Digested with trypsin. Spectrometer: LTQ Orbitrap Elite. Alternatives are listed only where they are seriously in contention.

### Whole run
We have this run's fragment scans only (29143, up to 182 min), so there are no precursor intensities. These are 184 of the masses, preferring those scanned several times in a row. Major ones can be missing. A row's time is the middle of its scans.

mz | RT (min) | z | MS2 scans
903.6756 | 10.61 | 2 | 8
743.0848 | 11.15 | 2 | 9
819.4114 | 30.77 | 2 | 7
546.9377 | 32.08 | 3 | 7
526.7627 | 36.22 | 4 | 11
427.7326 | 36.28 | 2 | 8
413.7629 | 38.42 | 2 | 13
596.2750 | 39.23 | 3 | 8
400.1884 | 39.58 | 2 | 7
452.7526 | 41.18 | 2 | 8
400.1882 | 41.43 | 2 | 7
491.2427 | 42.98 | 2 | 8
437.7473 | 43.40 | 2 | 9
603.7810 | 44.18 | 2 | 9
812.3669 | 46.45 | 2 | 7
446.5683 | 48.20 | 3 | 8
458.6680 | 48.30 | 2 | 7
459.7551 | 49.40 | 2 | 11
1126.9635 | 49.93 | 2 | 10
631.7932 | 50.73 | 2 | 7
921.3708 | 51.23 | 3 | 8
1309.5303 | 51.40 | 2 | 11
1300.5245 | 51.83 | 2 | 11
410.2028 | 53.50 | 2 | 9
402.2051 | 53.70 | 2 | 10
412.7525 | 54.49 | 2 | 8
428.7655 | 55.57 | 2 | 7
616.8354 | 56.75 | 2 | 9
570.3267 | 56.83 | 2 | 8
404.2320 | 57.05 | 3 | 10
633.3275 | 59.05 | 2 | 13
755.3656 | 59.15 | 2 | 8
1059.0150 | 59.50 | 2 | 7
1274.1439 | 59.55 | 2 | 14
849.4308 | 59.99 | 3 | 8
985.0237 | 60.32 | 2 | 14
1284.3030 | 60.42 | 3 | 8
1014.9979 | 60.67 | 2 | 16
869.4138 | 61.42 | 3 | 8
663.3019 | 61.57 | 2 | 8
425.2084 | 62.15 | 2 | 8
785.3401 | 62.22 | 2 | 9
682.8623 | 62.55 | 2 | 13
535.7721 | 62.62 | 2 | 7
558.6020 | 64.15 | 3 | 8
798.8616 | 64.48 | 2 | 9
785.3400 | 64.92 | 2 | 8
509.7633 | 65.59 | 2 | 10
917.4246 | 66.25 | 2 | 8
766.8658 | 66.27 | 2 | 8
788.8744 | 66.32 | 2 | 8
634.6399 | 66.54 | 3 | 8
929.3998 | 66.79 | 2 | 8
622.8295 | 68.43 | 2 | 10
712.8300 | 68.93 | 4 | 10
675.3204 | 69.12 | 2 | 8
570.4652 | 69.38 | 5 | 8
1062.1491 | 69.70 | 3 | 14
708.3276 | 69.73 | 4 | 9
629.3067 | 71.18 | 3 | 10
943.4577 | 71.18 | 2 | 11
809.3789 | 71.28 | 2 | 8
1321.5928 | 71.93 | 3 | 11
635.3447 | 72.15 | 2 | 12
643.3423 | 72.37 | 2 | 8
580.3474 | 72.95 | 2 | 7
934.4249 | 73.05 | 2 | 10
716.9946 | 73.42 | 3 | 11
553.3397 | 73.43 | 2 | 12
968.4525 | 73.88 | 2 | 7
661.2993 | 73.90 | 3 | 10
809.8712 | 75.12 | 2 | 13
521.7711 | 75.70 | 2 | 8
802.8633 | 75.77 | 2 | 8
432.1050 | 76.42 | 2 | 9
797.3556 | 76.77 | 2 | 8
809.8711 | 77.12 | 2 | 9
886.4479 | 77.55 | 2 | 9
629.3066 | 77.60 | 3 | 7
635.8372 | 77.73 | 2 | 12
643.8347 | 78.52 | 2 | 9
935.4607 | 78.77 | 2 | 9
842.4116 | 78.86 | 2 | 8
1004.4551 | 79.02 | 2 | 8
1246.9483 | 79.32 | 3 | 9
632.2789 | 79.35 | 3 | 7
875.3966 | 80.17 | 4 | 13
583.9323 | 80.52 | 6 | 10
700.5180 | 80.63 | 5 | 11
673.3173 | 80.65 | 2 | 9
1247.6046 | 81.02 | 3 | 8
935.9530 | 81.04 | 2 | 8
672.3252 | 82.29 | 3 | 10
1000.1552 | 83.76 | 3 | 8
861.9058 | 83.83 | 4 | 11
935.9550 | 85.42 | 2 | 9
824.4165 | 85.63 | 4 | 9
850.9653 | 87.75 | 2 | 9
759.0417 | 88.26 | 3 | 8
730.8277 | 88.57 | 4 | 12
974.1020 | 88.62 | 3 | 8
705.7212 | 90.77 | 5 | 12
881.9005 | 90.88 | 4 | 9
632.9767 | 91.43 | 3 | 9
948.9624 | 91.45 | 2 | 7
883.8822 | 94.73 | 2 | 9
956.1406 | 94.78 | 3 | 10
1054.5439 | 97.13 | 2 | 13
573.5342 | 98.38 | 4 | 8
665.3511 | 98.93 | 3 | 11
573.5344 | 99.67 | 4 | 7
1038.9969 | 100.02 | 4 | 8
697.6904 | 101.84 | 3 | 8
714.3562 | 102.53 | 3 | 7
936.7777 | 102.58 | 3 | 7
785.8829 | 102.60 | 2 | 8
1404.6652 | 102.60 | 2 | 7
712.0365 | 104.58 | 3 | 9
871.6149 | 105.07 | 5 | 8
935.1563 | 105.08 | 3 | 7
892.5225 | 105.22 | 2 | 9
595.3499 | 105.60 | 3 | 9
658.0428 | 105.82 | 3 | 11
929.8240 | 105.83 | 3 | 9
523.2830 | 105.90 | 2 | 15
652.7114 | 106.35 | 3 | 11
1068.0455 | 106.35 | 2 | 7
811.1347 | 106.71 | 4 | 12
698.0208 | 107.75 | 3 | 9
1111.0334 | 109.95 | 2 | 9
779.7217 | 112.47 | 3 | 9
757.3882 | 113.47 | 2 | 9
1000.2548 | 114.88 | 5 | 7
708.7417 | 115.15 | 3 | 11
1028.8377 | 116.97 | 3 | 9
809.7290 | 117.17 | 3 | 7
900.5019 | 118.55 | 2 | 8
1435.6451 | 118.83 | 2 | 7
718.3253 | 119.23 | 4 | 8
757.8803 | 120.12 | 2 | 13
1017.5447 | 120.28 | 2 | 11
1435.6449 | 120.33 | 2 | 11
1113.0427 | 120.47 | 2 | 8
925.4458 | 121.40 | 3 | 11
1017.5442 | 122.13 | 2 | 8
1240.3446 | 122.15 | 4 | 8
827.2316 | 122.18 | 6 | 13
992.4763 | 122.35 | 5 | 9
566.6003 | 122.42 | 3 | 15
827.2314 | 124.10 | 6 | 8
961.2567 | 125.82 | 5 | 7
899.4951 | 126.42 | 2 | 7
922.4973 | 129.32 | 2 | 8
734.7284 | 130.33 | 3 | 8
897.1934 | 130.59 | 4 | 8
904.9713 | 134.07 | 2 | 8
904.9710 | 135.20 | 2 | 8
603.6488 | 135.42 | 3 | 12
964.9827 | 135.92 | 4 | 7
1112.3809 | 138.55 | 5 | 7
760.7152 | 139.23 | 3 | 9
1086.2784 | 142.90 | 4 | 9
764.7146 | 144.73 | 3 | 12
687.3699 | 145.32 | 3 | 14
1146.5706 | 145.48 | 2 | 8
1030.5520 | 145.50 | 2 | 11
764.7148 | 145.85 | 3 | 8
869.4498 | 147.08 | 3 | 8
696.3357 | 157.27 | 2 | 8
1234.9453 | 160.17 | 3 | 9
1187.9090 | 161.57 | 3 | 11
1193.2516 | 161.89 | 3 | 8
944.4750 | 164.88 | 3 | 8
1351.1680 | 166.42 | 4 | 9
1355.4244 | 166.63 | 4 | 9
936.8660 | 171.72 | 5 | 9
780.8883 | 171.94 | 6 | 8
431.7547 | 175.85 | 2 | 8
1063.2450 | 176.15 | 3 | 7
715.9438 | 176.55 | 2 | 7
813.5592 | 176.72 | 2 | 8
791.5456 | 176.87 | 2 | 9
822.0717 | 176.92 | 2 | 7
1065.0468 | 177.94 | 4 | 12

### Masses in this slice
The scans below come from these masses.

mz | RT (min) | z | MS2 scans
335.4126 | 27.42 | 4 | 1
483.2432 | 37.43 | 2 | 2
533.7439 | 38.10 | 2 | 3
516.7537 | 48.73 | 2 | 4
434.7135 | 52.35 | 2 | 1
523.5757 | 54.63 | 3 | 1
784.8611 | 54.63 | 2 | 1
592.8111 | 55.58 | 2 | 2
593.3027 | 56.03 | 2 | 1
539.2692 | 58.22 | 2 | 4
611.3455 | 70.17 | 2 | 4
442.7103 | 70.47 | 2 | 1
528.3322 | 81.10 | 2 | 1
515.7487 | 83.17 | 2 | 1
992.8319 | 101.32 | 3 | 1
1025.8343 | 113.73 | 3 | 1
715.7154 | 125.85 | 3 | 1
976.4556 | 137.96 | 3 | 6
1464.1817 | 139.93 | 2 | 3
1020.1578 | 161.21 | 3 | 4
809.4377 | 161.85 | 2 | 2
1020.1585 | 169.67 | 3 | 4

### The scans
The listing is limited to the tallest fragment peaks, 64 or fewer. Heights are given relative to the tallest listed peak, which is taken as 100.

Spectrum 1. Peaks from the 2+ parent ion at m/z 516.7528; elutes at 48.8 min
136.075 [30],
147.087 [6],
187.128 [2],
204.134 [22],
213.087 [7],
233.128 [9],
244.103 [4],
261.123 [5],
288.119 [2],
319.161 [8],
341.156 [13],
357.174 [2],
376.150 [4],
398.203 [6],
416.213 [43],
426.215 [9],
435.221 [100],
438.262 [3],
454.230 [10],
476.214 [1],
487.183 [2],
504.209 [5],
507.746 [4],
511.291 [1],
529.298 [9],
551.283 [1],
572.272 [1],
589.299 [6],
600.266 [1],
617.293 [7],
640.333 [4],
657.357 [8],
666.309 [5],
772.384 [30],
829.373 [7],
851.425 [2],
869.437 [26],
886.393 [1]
Best match: YPDQLPN[Deamidated]GK
Match confidence: 0.99
Labelled peaks:
136.075  imm(Y)
204.134  y2
213.087  internal PD
233.128  a2
261.123  b2
319.161  y3
357.174  internal DQL
376.150  b3
398.203  y4-H2O
416.213  y4
426.215  y8-H2O²⁺
435.221  y8²⁺
454.230  internal PDQL
476.214  a4
487.183  b4-NH3
504.209  b4
507.746  precursor-H2O²⁺
529.298  y5
551.283  internal PDQLP
589.299  a5
600.266  b5-NH3
617.293  b5
640.333  y6-NH3
657.357  y6
666.309  internal PDQLPN[Deamidated]
772.384  y7
829.373  b7
851.425  y8-H2O
869.437  y8
886.393  b8

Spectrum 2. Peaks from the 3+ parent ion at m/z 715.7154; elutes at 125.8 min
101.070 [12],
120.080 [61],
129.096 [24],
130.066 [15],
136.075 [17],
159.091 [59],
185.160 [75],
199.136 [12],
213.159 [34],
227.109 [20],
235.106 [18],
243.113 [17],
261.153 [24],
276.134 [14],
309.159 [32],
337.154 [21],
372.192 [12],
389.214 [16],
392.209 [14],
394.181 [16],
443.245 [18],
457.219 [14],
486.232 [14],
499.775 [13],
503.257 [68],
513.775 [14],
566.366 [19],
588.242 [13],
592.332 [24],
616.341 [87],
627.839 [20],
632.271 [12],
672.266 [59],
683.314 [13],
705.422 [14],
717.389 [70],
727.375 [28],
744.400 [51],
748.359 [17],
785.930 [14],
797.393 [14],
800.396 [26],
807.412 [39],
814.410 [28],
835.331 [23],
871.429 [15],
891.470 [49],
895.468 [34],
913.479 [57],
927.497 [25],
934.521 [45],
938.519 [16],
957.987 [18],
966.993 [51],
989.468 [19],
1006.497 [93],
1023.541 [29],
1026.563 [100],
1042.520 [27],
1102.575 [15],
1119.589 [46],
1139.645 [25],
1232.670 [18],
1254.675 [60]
Best match: VLDTFHSILIDFQLNQNK
Match confidence: 0.99
Labelled peaks:
101.070  imm(Q)
120.080  imm(F)
213.159  b2
261.153  y2
276.134  internal FQ
372.192  y3-NH3
389.214  y3
486.232  y4-NH3
503.257  y4
616.341  y5
627.839  b11²⁺
727.375  y6-NH3
744.400  y6
800.396  b7
891.470  y7
895.468  b8-H2O
913.479  b8
957.987  y16-H2O²⁺
966.993  y16²⁺
989.468  y8-NH3
1006.497  y8
1023.541  y17²⁺
1026.563  b9
1119.589  y9
1139.645  b10
1232.670  y10
1254.675  b11

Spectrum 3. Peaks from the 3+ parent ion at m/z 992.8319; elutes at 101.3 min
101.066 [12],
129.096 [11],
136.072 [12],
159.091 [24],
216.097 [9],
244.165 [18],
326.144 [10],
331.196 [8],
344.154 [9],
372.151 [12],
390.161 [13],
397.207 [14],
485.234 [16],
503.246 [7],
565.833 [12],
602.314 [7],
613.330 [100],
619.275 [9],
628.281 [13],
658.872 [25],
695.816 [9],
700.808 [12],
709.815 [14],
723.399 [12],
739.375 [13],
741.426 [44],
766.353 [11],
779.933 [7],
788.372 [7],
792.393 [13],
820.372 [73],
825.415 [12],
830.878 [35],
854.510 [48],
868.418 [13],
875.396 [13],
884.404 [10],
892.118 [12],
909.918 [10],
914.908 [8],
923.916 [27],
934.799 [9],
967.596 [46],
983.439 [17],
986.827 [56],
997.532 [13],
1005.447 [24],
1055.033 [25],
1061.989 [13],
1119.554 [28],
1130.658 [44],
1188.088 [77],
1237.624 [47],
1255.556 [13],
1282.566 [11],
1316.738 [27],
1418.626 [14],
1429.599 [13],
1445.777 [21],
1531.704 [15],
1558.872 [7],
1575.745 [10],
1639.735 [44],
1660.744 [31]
Best match: SSQSIVHS[Formyl]DGITYLEWYLQKPGQSPK
Match confidence: 0.25
Runners-up: SSQSIVHSDGIT[Formyl]YLEWYLQKPGQSPK (0.05)
The site of the modification is ambiguous.
Labelled peaks (first sequence):
159.091  imm(W)
244.165  y2
331.196  y3
372.151  b4-H2O
390.161  b4
485.234  b5-H2O
503.246  b5
602.314  b6
613.330  y6
739.375  b7
741.426  y7
892.118  y23³⁺
986.827  precursor-H2O³⁺
1119.554  y19²⁺
1188.088  y20²⁺
1237.624  y21²⁺

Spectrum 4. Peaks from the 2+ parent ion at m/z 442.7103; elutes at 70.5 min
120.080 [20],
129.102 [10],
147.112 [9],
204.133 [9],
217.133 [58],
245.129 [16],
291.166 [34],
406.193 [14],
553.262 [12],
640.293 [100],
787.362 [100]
Best match: PFSFDSGK
Match confidence: 0.99
Labelled peaks:
120.080  imm(F)
129.102  y1-H2O
147.112  y1
204.133  y2
217.133  a2
245.129  b2
291.166  y3
406.193  y4
553.262  y5
640.293  y6
787.362  y7

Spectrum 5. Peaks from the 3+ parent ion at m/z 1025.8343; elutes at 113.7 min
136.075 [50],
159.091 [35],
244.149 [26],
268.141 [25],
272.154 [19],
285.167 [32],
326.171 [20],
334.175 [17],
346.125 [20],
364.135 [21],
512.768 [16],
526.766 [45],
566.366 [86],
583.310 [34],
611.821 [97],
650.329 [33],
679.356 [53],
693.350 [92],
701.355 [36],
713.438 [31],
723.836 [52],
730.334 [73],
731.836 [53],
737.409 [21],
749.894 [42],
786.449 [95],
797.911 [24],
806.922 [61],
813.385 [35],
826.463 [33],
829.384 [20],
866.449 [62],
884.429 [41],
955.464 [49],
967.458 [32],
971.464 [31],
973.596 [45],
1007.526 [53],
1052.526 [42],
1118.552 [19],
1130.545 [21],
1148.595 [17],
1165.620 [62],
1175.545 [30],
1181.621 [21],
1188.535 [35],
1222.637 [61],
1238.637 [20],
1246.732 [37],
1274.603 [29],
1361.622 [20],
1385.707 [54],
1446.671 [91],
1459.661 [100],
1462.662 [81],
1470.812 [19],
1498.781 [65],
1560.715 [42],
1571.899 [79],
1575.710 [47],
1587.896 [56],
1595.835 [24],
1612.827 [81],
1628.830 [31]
Best match: QRPGQGLEWIGMTHPNSGSTNYNQKFK
Match confidence: 0.55
Labelled peaks:
136.075  imm(Y)
159.091  imm(W)
268.141  b2-NH3
285.167  b2
512.768  y8-H2O²⁺
526.766  b9²⁺
583.310  b10²⁺
611.821  b11²⁺
737.409  b7
866.449  b8
1052.526  b9
1148.595  b10-NH3
1165.620  b10
1222.637  b11

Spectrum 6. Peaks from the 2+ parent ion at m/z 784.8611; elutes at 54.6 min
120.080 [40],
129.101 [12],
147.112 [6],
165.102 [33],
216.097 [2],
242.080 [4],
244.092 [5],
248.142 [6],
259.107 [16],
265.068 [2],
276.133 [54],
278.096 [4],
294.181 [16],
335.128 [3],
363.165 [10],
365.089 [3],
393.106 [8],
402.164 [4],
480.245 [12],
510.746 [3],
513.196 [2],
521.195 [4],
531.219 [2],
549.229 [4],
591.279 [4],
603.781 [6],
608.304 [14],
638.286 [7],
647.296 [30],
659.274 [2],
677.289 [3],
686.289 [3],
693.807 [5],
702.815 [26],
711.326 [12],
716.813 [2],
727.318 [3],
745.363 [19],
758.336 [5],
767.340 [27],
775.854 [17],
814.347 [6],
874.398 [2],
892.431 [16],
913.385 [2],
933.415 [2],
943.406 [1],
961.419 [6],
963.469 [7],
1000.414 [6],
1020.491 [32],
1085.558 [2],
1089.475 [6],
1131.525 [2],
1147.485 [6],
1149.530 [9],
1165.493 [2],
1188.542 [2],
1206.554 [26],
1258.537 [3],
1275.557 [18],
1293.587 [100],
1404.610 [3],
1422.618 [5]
Best match: FQSGEGAFHQGEFK
Match confidence: 0.99
Labelled peaks:
120.080  imm(F)
129.101  y1-H2O
147.112  y1
216.097  internal QS
244.092  internal GEG
248.142  a2
259.107  b2-NH3
276.133  b2
294.181  y2
363.165  b3
402.164  internal QSGE
480.245  y4
510.746  y9²⁺
531.219  b5-H2O
549.229  b5
591.279  y5-NH3
603.781  y11²⁺
608.304  y5
647.296  y12²⁺
659.274  b7-H2O
677.289  b7
711.326  y13²⁺
745.363  y6
775.854  precursor-H2O²⁺
892.431  y7
943.406  b9-H2O
961.419  b9
963.469  y8
1020.491  y9
1089.475  b10
1131.525  y10-H2O
1149.530  y10
1188.542  y11-H2O
1206.554  y11
1293.587  y12
1422.618  b13

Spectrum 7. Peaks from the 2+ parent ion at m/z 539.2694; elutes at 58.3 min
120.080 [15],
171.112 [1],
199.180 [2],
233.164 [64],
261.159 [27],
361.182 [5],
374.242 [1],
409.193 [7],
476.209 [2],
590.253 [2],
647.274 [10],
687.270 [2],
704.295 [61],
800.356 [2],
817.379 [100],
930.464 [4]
Best match: FILGGNDEGR
Match confidence: 0.65
Runners-up: FILGGNDDAR (0.25)
The fragments do not clearly separate these candidates.
Labelled peaks (first sequence):
120.080  imm(F)
171.112  internal LG
233.164  a2
261.159  b2
361.182  y3
374.242  b3
409.193  y8²⁺
476.209  y4
590.253  y5
647.274  y6
687.270  y7-NH3
704.295  y7
800.356  y8-NH3
817.379  y8
930.464  y9

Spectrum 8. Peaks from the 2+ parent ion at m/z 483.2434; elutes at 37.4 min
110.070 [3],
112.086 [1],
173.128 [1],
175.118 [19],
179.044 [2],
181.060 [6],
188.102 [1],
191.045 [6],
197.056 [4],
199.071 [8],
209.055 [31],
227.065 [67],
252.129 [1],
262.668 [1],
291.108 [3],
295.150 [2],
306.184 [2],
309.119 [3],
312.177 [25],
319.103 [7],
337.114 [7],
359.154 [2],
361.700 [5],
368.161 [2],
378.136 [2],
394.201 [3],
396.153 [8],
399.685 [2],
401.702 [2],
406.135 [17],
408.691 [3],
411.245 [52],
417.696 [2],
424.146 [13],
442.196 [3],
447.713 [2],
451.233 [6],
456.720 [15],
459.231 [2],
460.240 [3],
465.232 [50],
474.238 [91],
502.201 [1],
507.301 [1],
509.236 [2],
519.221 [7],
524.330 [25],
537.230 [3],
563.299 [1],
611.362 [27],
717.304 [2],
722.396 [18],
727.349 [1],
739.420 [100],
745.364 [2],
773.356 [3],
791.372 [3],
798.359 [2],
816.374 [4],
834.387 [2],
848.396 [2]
Best match: not identified

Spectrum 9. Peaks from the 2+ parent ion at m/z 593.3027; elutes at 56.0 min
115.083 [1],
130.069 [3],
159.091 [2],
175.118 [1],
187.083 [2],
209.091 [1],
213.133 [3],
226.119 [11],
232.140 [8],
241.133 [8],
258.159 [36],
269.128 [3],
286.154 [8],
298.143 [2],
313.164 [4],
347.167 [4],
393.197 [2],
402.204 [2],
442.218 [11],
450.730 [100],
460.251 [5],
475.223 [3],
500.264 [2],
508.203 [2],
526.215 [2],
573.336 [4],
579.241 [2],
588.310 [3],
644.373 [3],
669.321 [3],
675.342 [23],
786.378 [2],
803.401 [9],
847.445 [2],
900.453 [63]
Best match: WVPQSIQDGR
Match confidence: 0.99
Labelled peaks:
159.091  imm(W)
175.118  y1
226.119  internal PQ
232.140  y2
258.159  a2
286.154  b2
347.167  y3
393.197  y7-H2O²⁺
402.204  y7²⁺
442.218  y8-NH3²⁺
450.730  y8²⁺
475.223  y4
500.264  y9²⁺
588.310  y5
669.321  internal PQSIQD
675.342  y6
786.378  y7-NH3
803.401  y7
900.453  y8

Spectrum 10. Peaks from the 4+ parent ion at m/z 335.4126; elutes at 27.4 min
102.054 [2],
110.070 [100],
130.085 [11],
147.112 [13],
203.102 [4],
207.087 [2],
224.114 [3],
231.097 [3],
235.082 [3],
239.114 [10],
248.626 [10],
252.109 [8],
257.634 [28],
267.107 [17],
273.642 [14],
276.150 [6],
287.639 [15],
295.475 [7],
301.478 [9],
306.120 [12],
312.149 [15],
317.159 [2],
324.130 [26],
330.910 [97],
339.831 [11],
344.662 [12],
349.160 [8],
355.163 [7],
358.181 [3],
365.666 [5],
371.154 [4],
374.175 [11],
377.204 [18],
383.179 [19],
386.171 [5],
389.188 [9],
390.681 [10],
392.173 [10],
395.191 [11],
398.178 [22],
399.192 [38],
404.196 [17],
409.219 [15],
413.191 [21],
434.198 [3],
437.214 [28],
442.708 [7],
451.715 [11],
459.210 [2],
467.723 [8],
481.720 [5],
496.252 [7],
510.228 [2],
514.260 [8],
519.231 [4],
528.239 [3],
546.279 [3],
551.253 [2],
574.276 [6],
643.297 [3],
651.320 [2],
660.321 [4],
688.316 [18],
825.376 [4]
Best match: HEGLHNHHTEK
Match confidence: 0.99
Labelled peaks:
102.054  imm(E)
110.070  imm(H)
130.085  y1-NH3
147.112  y1
203.102  internal TE-CO
224.114  internal HN-CO
231.097  internal TE
239.114  a2
248.626  y4-H2O²⁺
252.109  internal HN
257.634  y4²⁺
267.107  b2
287.639  b5²⁺
301.478  y7³⁺
306.120  b3-H2O
317.159  y5-H2O²⁺
324.130  b3
330.910  precursor-H2O⁴⁺
344.662  b6²⁺
355.163  b9³⁺
358.181  y9³⁺
374.175  y6-H2O²⁺
377.204  y3
383.179  y6²⁺
398.178  b10³⁺
409.219  a4
413.191  b7²⁺
437.214  b4
442.708  y7-H2O²⁺
451.715  y7²⁺
481.720  b8²⁺
496.252  y4-H2O
514.260  y4
546.279  a5
574.276  b5
651.320  y5
660.321  a6
688.316  b6
825.376  b7

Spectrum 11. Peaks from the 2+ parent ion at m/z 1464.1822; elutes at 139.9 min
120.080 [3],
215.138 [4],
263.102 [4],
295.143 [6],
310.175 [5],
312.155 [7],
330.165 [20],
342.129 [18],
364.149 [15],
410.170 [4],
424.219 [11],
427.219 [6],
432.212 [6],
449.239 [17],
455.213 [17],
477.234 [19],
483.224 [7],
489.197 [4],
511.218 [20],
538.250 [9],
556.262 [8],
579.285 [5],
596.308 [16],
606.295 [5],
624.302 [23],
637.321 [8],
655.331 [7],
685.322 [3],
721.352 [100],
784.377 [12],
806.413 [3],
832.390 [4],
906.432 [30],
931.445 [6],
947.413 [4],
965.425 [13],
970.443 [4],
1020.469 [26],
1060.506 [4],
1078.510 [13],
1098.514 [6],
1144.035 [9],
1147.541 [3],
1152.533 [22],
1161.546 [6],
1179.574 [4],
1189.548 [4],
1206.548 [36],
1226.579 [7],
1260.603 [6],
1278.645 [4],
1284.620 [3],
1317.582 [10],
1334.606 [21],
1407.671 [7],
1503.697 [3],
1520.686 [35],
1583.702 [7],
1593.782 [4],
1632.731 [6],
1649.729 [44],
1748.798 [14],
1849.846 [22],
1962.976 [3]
Best match: ITDFFPEDITVEWQWNGQPAENYK
Match confidence: 0.99
Labelled peaks:
120.080  imm(F)
215.138  b2
263.102  internal DF
295.143  internal FF
310.175  y2
312.155  b3-H2O
330.165  b3
342.129  internal PED
364.149  internal TDF
410.170  internal DFF
424.219  y3
449.239  a4
455.213  internal PEDI
477.234  b4
489.197  internal FPED
511.218  internal TDFF
556.262  internal PEDIT
596.308  a5
606.295  b5-H2O
624.302  b5
655.331  internal PEDITV
721.352  b6
832.390  b7-H2O
906.432  y8
947.413  b8-H2O
965.425  b8
1020.469  y9
1060.506  b9-H2O
1078.510  b9
1152.533  y19²⁺
1161.546  b10-H2O
1206.548  y10
1260.603  b11-H2O
1317.582  y11-NH3
1334.606  y11
1407.671  b12
1520.686  y12
1649.729  y13
1748.798  y14
1849.846  y15

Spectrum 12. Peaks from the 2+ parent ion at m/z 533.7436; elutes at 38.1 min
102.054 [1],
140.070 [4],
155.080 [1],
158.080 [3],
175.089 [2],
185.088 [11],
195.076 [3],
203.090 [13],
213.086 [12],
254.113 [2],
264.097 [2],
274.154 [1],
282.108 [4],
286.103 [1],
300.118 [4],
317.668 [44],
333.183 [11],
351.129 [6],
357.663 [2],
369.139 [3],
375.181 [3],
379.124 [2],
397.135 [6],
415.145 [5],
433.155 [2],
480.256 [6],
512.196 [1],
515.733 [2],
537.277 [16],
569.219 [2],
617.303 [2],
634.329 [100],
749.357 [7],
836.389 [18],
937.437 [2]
Best match: ETSDPGFTGR
Match confidence: 0.99
Labelled peaks:
102.054  a1
155.080  internal PG
213.086  b2-H2O
300.118  b3-H2O
317.668  y6²⁺
375.181  y7²⁺
415.145  b4-H2O
433.155  b4
480.256  y4
512.196  b5-H2O
537.277  y5
569.219  b6-H2O
617.303  y6-NH3
634.329  y6
749.357  y7
836.389  y8
937.437  y9

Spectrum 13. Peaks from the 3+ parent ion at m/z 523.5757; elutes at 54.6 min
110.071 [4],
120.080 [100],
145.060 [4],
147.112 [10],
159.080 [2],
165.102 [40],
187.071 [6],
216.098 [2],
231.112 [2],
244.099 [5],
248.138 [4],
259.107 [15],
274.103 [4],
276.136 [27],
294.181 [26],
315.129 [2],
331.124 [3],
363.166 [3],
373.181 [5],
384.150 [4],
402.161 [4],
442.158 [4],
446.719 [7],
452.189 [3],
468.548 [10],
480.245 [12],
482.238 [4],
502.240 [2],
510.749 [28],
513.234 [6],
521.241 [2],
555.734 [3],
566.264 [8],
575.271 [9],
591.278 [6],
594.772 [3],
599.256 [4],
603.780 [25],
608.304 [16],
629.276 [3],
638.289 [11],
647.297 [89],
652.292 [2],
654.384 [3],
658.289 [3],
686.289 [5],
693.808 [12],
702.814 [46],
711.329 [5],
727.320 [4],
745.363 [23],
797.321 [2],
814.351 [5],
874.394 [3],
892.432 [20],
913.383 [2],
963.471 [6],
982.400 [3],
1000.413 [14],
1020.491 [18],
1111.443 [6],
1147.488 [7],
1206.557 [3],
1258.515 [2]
Same neutral mass as scan 6, at another charge and at about the same time. Shared peaks include that scan's y7, y8, y9, y9²⁺, y11, y11²⁺, y12²⁺ and y13²⁺.
Best match: FQSGEGAFHQGEFK
Match confidence: 0.99
Labelled peaks:
110.071  imm(H)
120.080  imm(F)
145.060  internal SG
147.112  y1
187.071  internal GE
216.098  internal QS
248.138  a2
259.107  b2-NH3
274.103  internal SGE
276.136  b2
294.181  y2
315.129  internal QGE
331.124  internal SGEG
363.166  b3
373.181  y6²⁺
402.161  internal QSGE
446.719  y7²⁺
452.189  internal HQGE
480.245  y4
482.238  y8²⁺
502.240  y9-NH3²⁺
510.749  y9²⁺
566.264  y10-H2O²⁺
575.271  y10²⁺
591.278  y5-NH3
594.772  y11-H2O²⁺
603.780  y11²⁺
608.304  y5
638.289  y12-H2O²⁺
647.297  y12²⁺
711.329  y13²⁺
745.363  y6
892.432  y7
963.471  y8
1020.491  y9
1206.557  y11
1258.515  b12-NH3

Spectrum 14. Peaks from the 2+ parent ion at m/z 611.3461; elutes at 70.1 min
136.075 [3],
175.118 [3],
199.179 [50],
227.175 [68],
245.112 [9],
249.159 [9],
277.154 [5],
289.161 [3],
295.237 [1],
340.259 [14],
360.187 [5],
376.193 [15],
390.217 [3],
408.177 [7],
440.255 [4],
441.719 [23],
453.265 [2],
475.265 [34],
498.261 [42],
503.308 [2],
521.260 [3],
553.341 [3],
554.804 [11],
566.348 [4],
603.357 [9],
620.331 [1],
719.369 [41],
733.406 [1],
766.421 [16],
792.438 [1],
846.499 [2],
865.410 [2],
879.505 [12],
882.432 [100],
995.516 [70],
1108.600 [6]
Best match: ILIYNPM[Oxidation]LTK
Match confidence: 0.40
Labelled peaks:
136.075  imm(Y)
199.179  a2
227.175  b2
249.159  internal IY-CO
277.154  internal IY
340.259  b3
360.187  y6²⁺
441.719  y7²⁺
498.261  y8²⁺
554.804  y9²⁺
719.369  y6
865.410  y7-NH3
882.432  y7
995.516  y8
1108.600  y9

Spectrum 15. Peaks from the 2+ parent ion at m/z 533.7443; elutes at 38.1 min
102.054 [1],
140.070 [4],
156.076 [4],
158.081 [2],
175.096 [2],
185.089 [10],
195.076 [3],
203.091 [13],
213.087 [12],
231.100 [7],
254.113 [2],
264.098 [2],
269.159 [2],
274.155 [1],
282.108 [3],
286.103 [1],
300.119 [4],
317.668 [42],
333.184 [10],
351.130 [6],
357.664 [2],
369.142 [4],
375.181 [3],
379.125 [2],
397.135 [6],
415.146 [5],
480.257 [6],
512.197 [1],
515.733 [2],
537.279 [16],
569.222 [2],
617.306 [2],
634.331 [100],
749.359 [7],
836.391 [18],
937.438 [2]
Same precursor as scan 12 and at about the same time. Recurring here: scan 12's y4, y5, y6, y6²⁺, y7, y7²⁺, y8 and y9.
Best match: ETSDPGFTGR
Match confidence: 0.99
Labelled peaks:
102.054  a1
213.087  b2-H2O
231.100  b2
300.119  b3-H2O
317.668  y6²⁺
333.184  y3
375.181  y7²⁺
415.146  b4-H2O
480.257  y4
512.197  b5-H2O
537.279  y5
569.222  b6-H2O
617.306  y6-NH3
634.331  y6
749.359  y7
836.391  y8
937.438  y9

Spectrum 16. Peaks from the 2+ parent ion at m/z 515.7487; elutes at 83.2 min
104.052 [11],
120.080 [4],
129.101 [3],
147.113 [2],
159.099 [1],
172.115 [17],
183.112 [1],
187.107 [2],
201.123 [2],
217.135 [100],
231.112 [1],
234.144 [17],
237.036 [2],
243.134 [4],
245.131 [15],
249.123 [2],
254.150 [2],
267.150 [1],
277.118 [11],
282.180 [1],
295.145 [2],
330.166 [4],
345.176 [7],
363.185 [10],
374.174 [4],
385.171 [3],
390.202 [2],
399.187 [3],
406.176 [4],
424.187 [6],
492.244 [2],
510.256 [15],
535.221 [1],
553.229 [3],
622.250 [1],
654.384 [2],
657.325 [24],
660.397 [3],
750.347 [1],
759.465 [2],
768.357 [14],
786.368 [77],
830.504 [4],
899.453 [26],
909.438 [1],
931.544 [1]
Best match: MIEFFESK
Match confidence: 0.98
Labelled peaks:
104.052  imm(M)
120.080  imm(F)
129.101  y1-H2O
147.113  y1
217.135  a2
234.144  y2
243.134  internal IE
245.131  b2
249.123  internal EF-CO
267.150  internal FF-CO
277.118  internal EF
295.145  internal FF
345.176  y3-H2O
363.185  y3
374.174  b3
385.171  y6-NH3²⁺
390.202  internal IEF
406.176  internal EFF-H2O
424.187  internal EFF
492.244  y4-H2O
510.256  y4
553.229  internal EFFE
657.325  y5
768.357  y6-H2O
786.368  y6
899.453  y7

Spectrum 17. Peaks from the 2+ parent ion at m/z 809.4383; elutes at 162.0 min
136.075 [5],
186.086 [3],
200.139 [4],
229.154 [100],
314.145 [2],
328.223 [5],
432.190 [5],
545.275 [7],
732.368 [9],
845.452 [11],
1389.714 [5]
Best match: GQQSFLAILGSGMVPL
Match confidence: 0.90
Labelled peaks:
186.086  b2
229.154  y2
314.145  b3
328.223  y3
732.368  b7
845.452  b8
1389.714  b14

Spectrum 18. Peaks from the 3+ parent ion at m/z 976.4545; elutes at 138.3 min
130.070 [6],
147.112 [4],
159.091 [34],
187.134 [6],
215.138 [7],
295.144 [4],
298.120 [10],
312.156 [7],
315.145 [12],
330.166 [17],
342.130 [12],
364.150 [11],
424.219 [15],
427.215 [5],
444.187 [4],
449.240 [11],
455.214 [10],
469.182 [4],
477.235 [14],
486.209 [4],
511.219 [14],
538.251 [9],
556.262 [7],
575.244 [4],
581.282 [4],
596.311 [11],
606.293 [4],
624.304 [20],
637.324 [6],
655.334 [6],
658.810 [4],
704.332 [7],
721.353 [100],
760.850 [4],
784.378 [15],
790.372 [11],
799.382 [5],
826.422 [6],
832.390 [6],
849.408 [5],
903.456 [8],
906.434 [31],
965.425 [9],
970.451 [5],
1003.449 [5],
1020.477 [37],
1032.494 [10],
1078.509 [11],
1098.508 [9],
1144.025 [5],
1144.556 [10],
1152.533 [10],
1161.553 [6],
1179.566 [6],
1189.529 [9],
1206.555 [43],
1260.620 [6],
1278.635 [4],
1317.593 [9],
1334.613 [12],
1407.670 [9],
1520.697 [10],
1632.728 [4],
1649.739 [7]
Same neutral mass as scan 11, at another charge, but 2 min earlier. Shared peaks include scan 11's y3, y8, y9, y10, y11, y12, y13 and y19²⁺.
Best match: ITDFFPEDITVEWQWNGQPAENYK
Match confidence: 0.99
Labelled peaks:
147.112  y1
159.091  imm(W)
215.138  b2
295.144  internal FF
312.156  b3-H2O
315.145  internal WQ
330.166  b3
342.130  internal PED
364.150  internal TDF
424.219  y3
444.187  internal EWQ
449.240  a4
455.214  internal PEDI
477.235  b4
486.209  internal QWNG
511.219  internal TDFF
556.262  internal PEDIT
575.244  internal PAENY
596.311  a5
606.293  b5-H2O
624.304  b5
655.334  internal PEDITV
658.810  y11-H2O²⁺
704.332  y6-NH3
721.353  b6
760.850  y12²⁺
832.390  b7-H2O
849.408  y7
906.434  y8
965.425  b8
970.451  precursor-H2O³⁺
1003.449  y9-NH3
1020.477  y9
1078.509  b9
1144.025  y19-NH3²⁺
1152.533  y19²⁺
1161.553  b10-H2O
1179.566  b10
1189.529  y10-NH3
1206.555  y10
1260.620  b11-H2O
1278.635  b11
1317.593  y11-NH3
1334.613  y11
1407.670  b12
1520.697  y12
1649.739  y13

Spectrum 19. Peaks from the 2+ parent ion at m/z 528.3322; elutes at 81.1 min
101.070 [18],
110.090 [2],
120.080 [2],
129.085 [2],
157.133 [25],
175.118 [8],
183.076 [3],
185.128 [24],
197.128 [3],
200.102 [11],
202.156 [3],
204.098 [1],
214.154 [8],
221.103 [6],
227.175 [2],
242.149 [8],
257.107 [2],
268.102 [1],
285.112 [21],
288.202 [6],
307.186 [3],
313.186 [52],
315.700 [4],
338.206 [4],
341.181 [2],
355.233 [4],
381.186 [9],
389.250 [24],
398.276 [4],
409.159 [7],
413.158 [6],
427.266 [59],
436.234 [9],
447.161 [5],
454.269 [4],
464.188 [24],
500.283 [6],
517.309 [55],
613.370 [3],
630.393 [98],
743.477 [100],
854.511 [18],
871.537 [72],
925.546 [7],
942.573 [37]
Best match: LAQLLQTLR
Match confidence: 0.99
Labelled peaks:
101.070  imm(Q)
157.133  a2
175.118  y1
185.128  b2
200.102  internal AQ
214.154  internal QL-CO
227.175  internal LL
242.149  internal QL
288.202  y2
307.186  y5-NH3²⁺
313.186  b3
315.700  y5²⁺
355.233  internal QLL
389.250  y3
427.266  y7-H2O²⁺
500.283  y4-NH3
517.309  y4
613.370  y5-NH3
630.393  y5
743.477  y6
854.511  y7-NH3
871.537  y7
925.546  y8-NH3
942.573  y8

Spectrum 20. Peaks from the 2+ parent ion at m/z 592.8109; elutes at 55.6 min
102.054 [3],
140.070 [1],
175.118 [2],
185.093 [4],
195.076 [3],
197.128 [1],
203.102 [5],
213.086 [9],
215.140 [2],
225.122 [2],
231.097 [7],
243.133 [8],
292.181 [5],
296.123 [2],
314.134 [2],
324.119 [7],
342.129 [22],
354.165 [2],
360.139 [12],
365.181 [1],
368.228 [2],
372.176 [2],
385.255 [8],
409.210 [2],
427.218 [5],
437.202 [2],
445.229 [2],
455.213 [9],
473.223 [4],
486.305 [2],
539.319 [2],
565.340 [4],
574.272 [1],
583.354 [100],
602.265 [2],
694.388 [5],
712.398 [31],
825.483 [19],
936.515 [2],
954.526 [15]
Best match: ETELEPTPIR
Match confidence: 0.99
Labelled peaks:
102.054  a1
175.118  y1
203.102  a2
213.086  b2-H2O
215.140  internal EL-CO
225.122  internal EL-H2O
231.097  b2
243.133  internal EL
292.181  y5²⁺
342.129  b3-H2O
354.165  internal ELE-H2O
360.139  b3
368.228  y3-NH3
372.176  internal ELE
385.255  y3
445.229  a4
455.213  b4-H2O
473.223  b4
486.305  y4
565.340  y5-H2O
574.272  a5
583.354  y5
602.265  b5
694.388  y6-H2O
712.398  y6
825.483  y7
936.515  y8-H2O
954.526  y8

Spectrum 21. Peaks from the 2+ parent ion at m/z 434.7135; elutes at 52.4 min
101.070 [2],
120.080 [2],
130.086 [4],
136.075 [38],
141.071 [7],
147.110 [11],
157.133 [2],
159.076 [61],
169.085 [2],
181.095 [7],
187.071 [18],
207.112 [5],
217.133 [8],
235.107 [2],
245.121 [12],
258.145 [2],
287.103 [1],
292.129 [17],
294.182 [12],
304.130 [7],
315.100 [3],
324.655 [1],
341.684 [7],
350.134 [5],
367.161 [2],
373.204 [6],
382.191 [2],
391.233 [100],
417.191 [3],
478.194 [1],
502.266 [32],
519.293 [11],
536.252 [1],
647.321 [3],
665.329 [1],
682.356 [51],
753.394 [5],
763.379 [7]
Best match: DAYQPFK
Match confidence: 0.99
Labelled peaks:
101.070  imm(Q)
120.080  imm(F)
130.086  y1-NH3
136.075  imm(Y)
159.076  a2
187.071  b2
207.112  internal AY-CO
235.107  internal AY
292.129  internal YQ
294.182  y2
341.684  y5²⁺
350.134  b3
391.233  y3
478.194  b4
502.266  y4-NH3
519.293  y4
536.252  internal YQPF
665.329  y5-NH3
682.356  y5
753.394  y6

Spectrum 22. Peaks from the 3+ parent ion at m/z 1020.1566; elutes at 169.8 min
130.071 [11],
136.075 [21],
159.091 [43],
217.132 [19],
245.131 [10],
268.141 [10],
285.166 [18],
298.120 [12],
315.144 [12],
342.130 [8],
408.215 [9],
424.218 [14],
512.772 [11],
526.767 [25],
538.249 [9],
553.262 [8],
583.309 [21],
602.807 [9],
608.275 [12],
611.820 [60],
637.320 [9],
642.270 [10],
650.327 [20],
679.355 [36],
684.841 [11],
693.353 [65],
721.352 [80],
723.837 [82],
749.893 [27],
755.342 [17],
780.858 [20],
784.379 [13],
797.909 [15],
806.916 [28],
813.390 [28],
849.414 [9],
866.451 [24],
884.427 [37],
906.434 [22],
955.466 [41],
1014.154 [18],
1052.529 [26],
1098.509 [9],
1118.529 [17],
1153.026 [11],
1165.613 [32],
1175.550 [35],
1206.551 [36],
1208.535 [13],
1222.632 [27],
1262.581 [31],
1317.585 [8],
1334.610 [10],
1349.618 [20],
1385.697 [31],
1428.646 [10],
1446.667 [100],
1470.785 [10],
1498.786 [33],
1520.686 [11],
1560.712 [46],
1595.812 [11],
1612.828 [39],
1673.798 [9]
Best match: QRPGQGLEWIGMTHPN[Ammonia-loss]SGSTNYNQKFK
Match confidence: 0.10
Runners-up: QRPGQGLEWIGMTHPNSGSTNYN[Ammonia-loss]QKFK (0.10); QRPGQGLEWIGMTHPNSGSTN[Ammonia-loss]YNQKFK (0.10); QRPGQGLEWIGMTHPNSGSTNYNQ[Ammonia-loss]KFK (0.05)
The site of the modification is ambiguous.
Labelled peaks (first sequence):
136.075  imm(Y)
159.091  imm(W)
268.141  b2-NH3
285.166  b2
526.767  b9²⁺
583.309  b10²⁺
611.820  b11²⁺
849.414  b8-NH3
866.451  b8
884.427  b16-H2O²⁺
1014.154  precursor-H2O³⁺
1052.529  b9
1153.026  y20-NH3²⁺
1165.613  b10
1222.632  b11

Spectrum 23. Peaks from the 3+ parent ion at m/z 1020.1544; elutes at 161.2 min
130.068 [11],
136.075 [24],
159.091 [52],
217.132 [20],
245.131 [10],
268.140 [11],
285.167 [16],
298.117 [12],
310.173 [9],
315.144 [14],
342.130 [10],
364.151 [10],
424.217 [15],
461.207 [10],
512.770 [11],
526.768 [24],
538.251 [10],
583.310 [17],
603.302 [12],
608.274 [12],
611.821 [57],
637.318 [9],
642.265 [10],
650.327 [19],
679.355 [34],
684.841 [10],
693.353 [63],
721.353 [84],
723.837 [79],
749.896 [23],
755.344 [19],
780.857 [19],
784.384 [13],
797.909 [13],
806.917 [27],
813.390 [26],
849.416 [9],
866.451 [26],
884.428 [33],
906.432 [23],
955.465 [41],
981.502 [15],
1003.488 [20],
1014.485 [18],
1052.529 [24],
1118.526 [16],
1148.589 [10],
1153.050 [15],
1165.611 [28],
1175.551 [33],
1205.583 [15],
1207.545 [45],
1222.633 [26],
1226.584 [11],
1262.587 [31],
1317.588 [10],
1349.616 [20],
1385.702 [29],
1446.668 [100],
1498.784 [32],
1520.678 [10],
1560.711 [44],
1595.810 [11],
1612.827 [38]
Best match: [Gln->pyro-Glu]-QRPGQGLEWIGMTHPNSGSTNYNQKFK
Match confidence: 0.60
Labelled peaks:
136.075  imm(Y)
159.091  imm(W)
268.140  b2
512.770  y8-H2O²⁺
603.302  b11²⁺
637.318  y11²⁺
849.416  b8
884.428  b16-H2O²⁺
1003.488  y18-H2O²⁺
1014.485  precursor-NH3³⁺
1148.589  b10
1205.583  b11
1226.584  y21²⁺

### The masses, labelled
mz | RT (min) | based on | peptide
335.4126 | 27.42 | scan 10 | HEGLHNHHTEK
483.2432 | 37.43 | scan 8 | unknown
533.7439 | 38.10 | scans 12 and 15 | ETSDPGFTGR
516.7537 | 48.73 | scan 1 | YPDQLPN[Deamidated]GK
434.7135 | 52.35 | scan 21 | DAYQPFK
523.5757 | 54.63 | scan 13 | FQSGEGAFHQGEFK
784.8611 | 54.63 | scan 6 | FQSGEGAFHQGEFK
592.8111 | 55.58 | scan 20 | ETELEPTPIR
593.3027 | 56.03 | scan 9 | WVPQSIQDGR
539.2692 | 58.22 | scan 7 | FILGGNDEGR (uncertain)
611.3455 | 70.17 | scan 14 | ILIYNPM[Oxidation]LTK (only a guess)
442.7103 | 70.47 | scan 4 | PFSFDSGK
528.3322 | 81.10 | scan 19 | LAQLLQTLR
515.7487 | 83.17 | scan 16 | MIEFFESK
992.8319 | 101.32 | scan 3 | SSQSIVHS[Formyl]DGITYLEWYLQKPGQSPK (only a guess)
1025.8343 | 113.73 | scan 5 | QRPGQGLEWIGMTHPNSGSTNYNQKFK (uncertain)
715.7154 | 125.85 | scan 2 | VLDTFHSILIDFQLNQNK
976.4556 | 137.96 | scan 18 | ITDFFPEDITVEWQWNGQPAENYK
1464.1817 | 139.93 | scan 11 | ITDFFPEDITVEWQWNGQPAENYK
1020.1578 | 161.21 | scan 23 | [Gln->pyro-Glu]-QRPGQGLEWIGMTHPNSGSTNYNQKFK (uncertain)
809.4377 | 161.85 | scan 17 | GQQSFLAILGSGMVPL
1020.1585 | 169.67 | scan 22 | QRPGQGLEWIGMTHPN[Ammonia-loss]SGSTNYNQKFK (only a guess)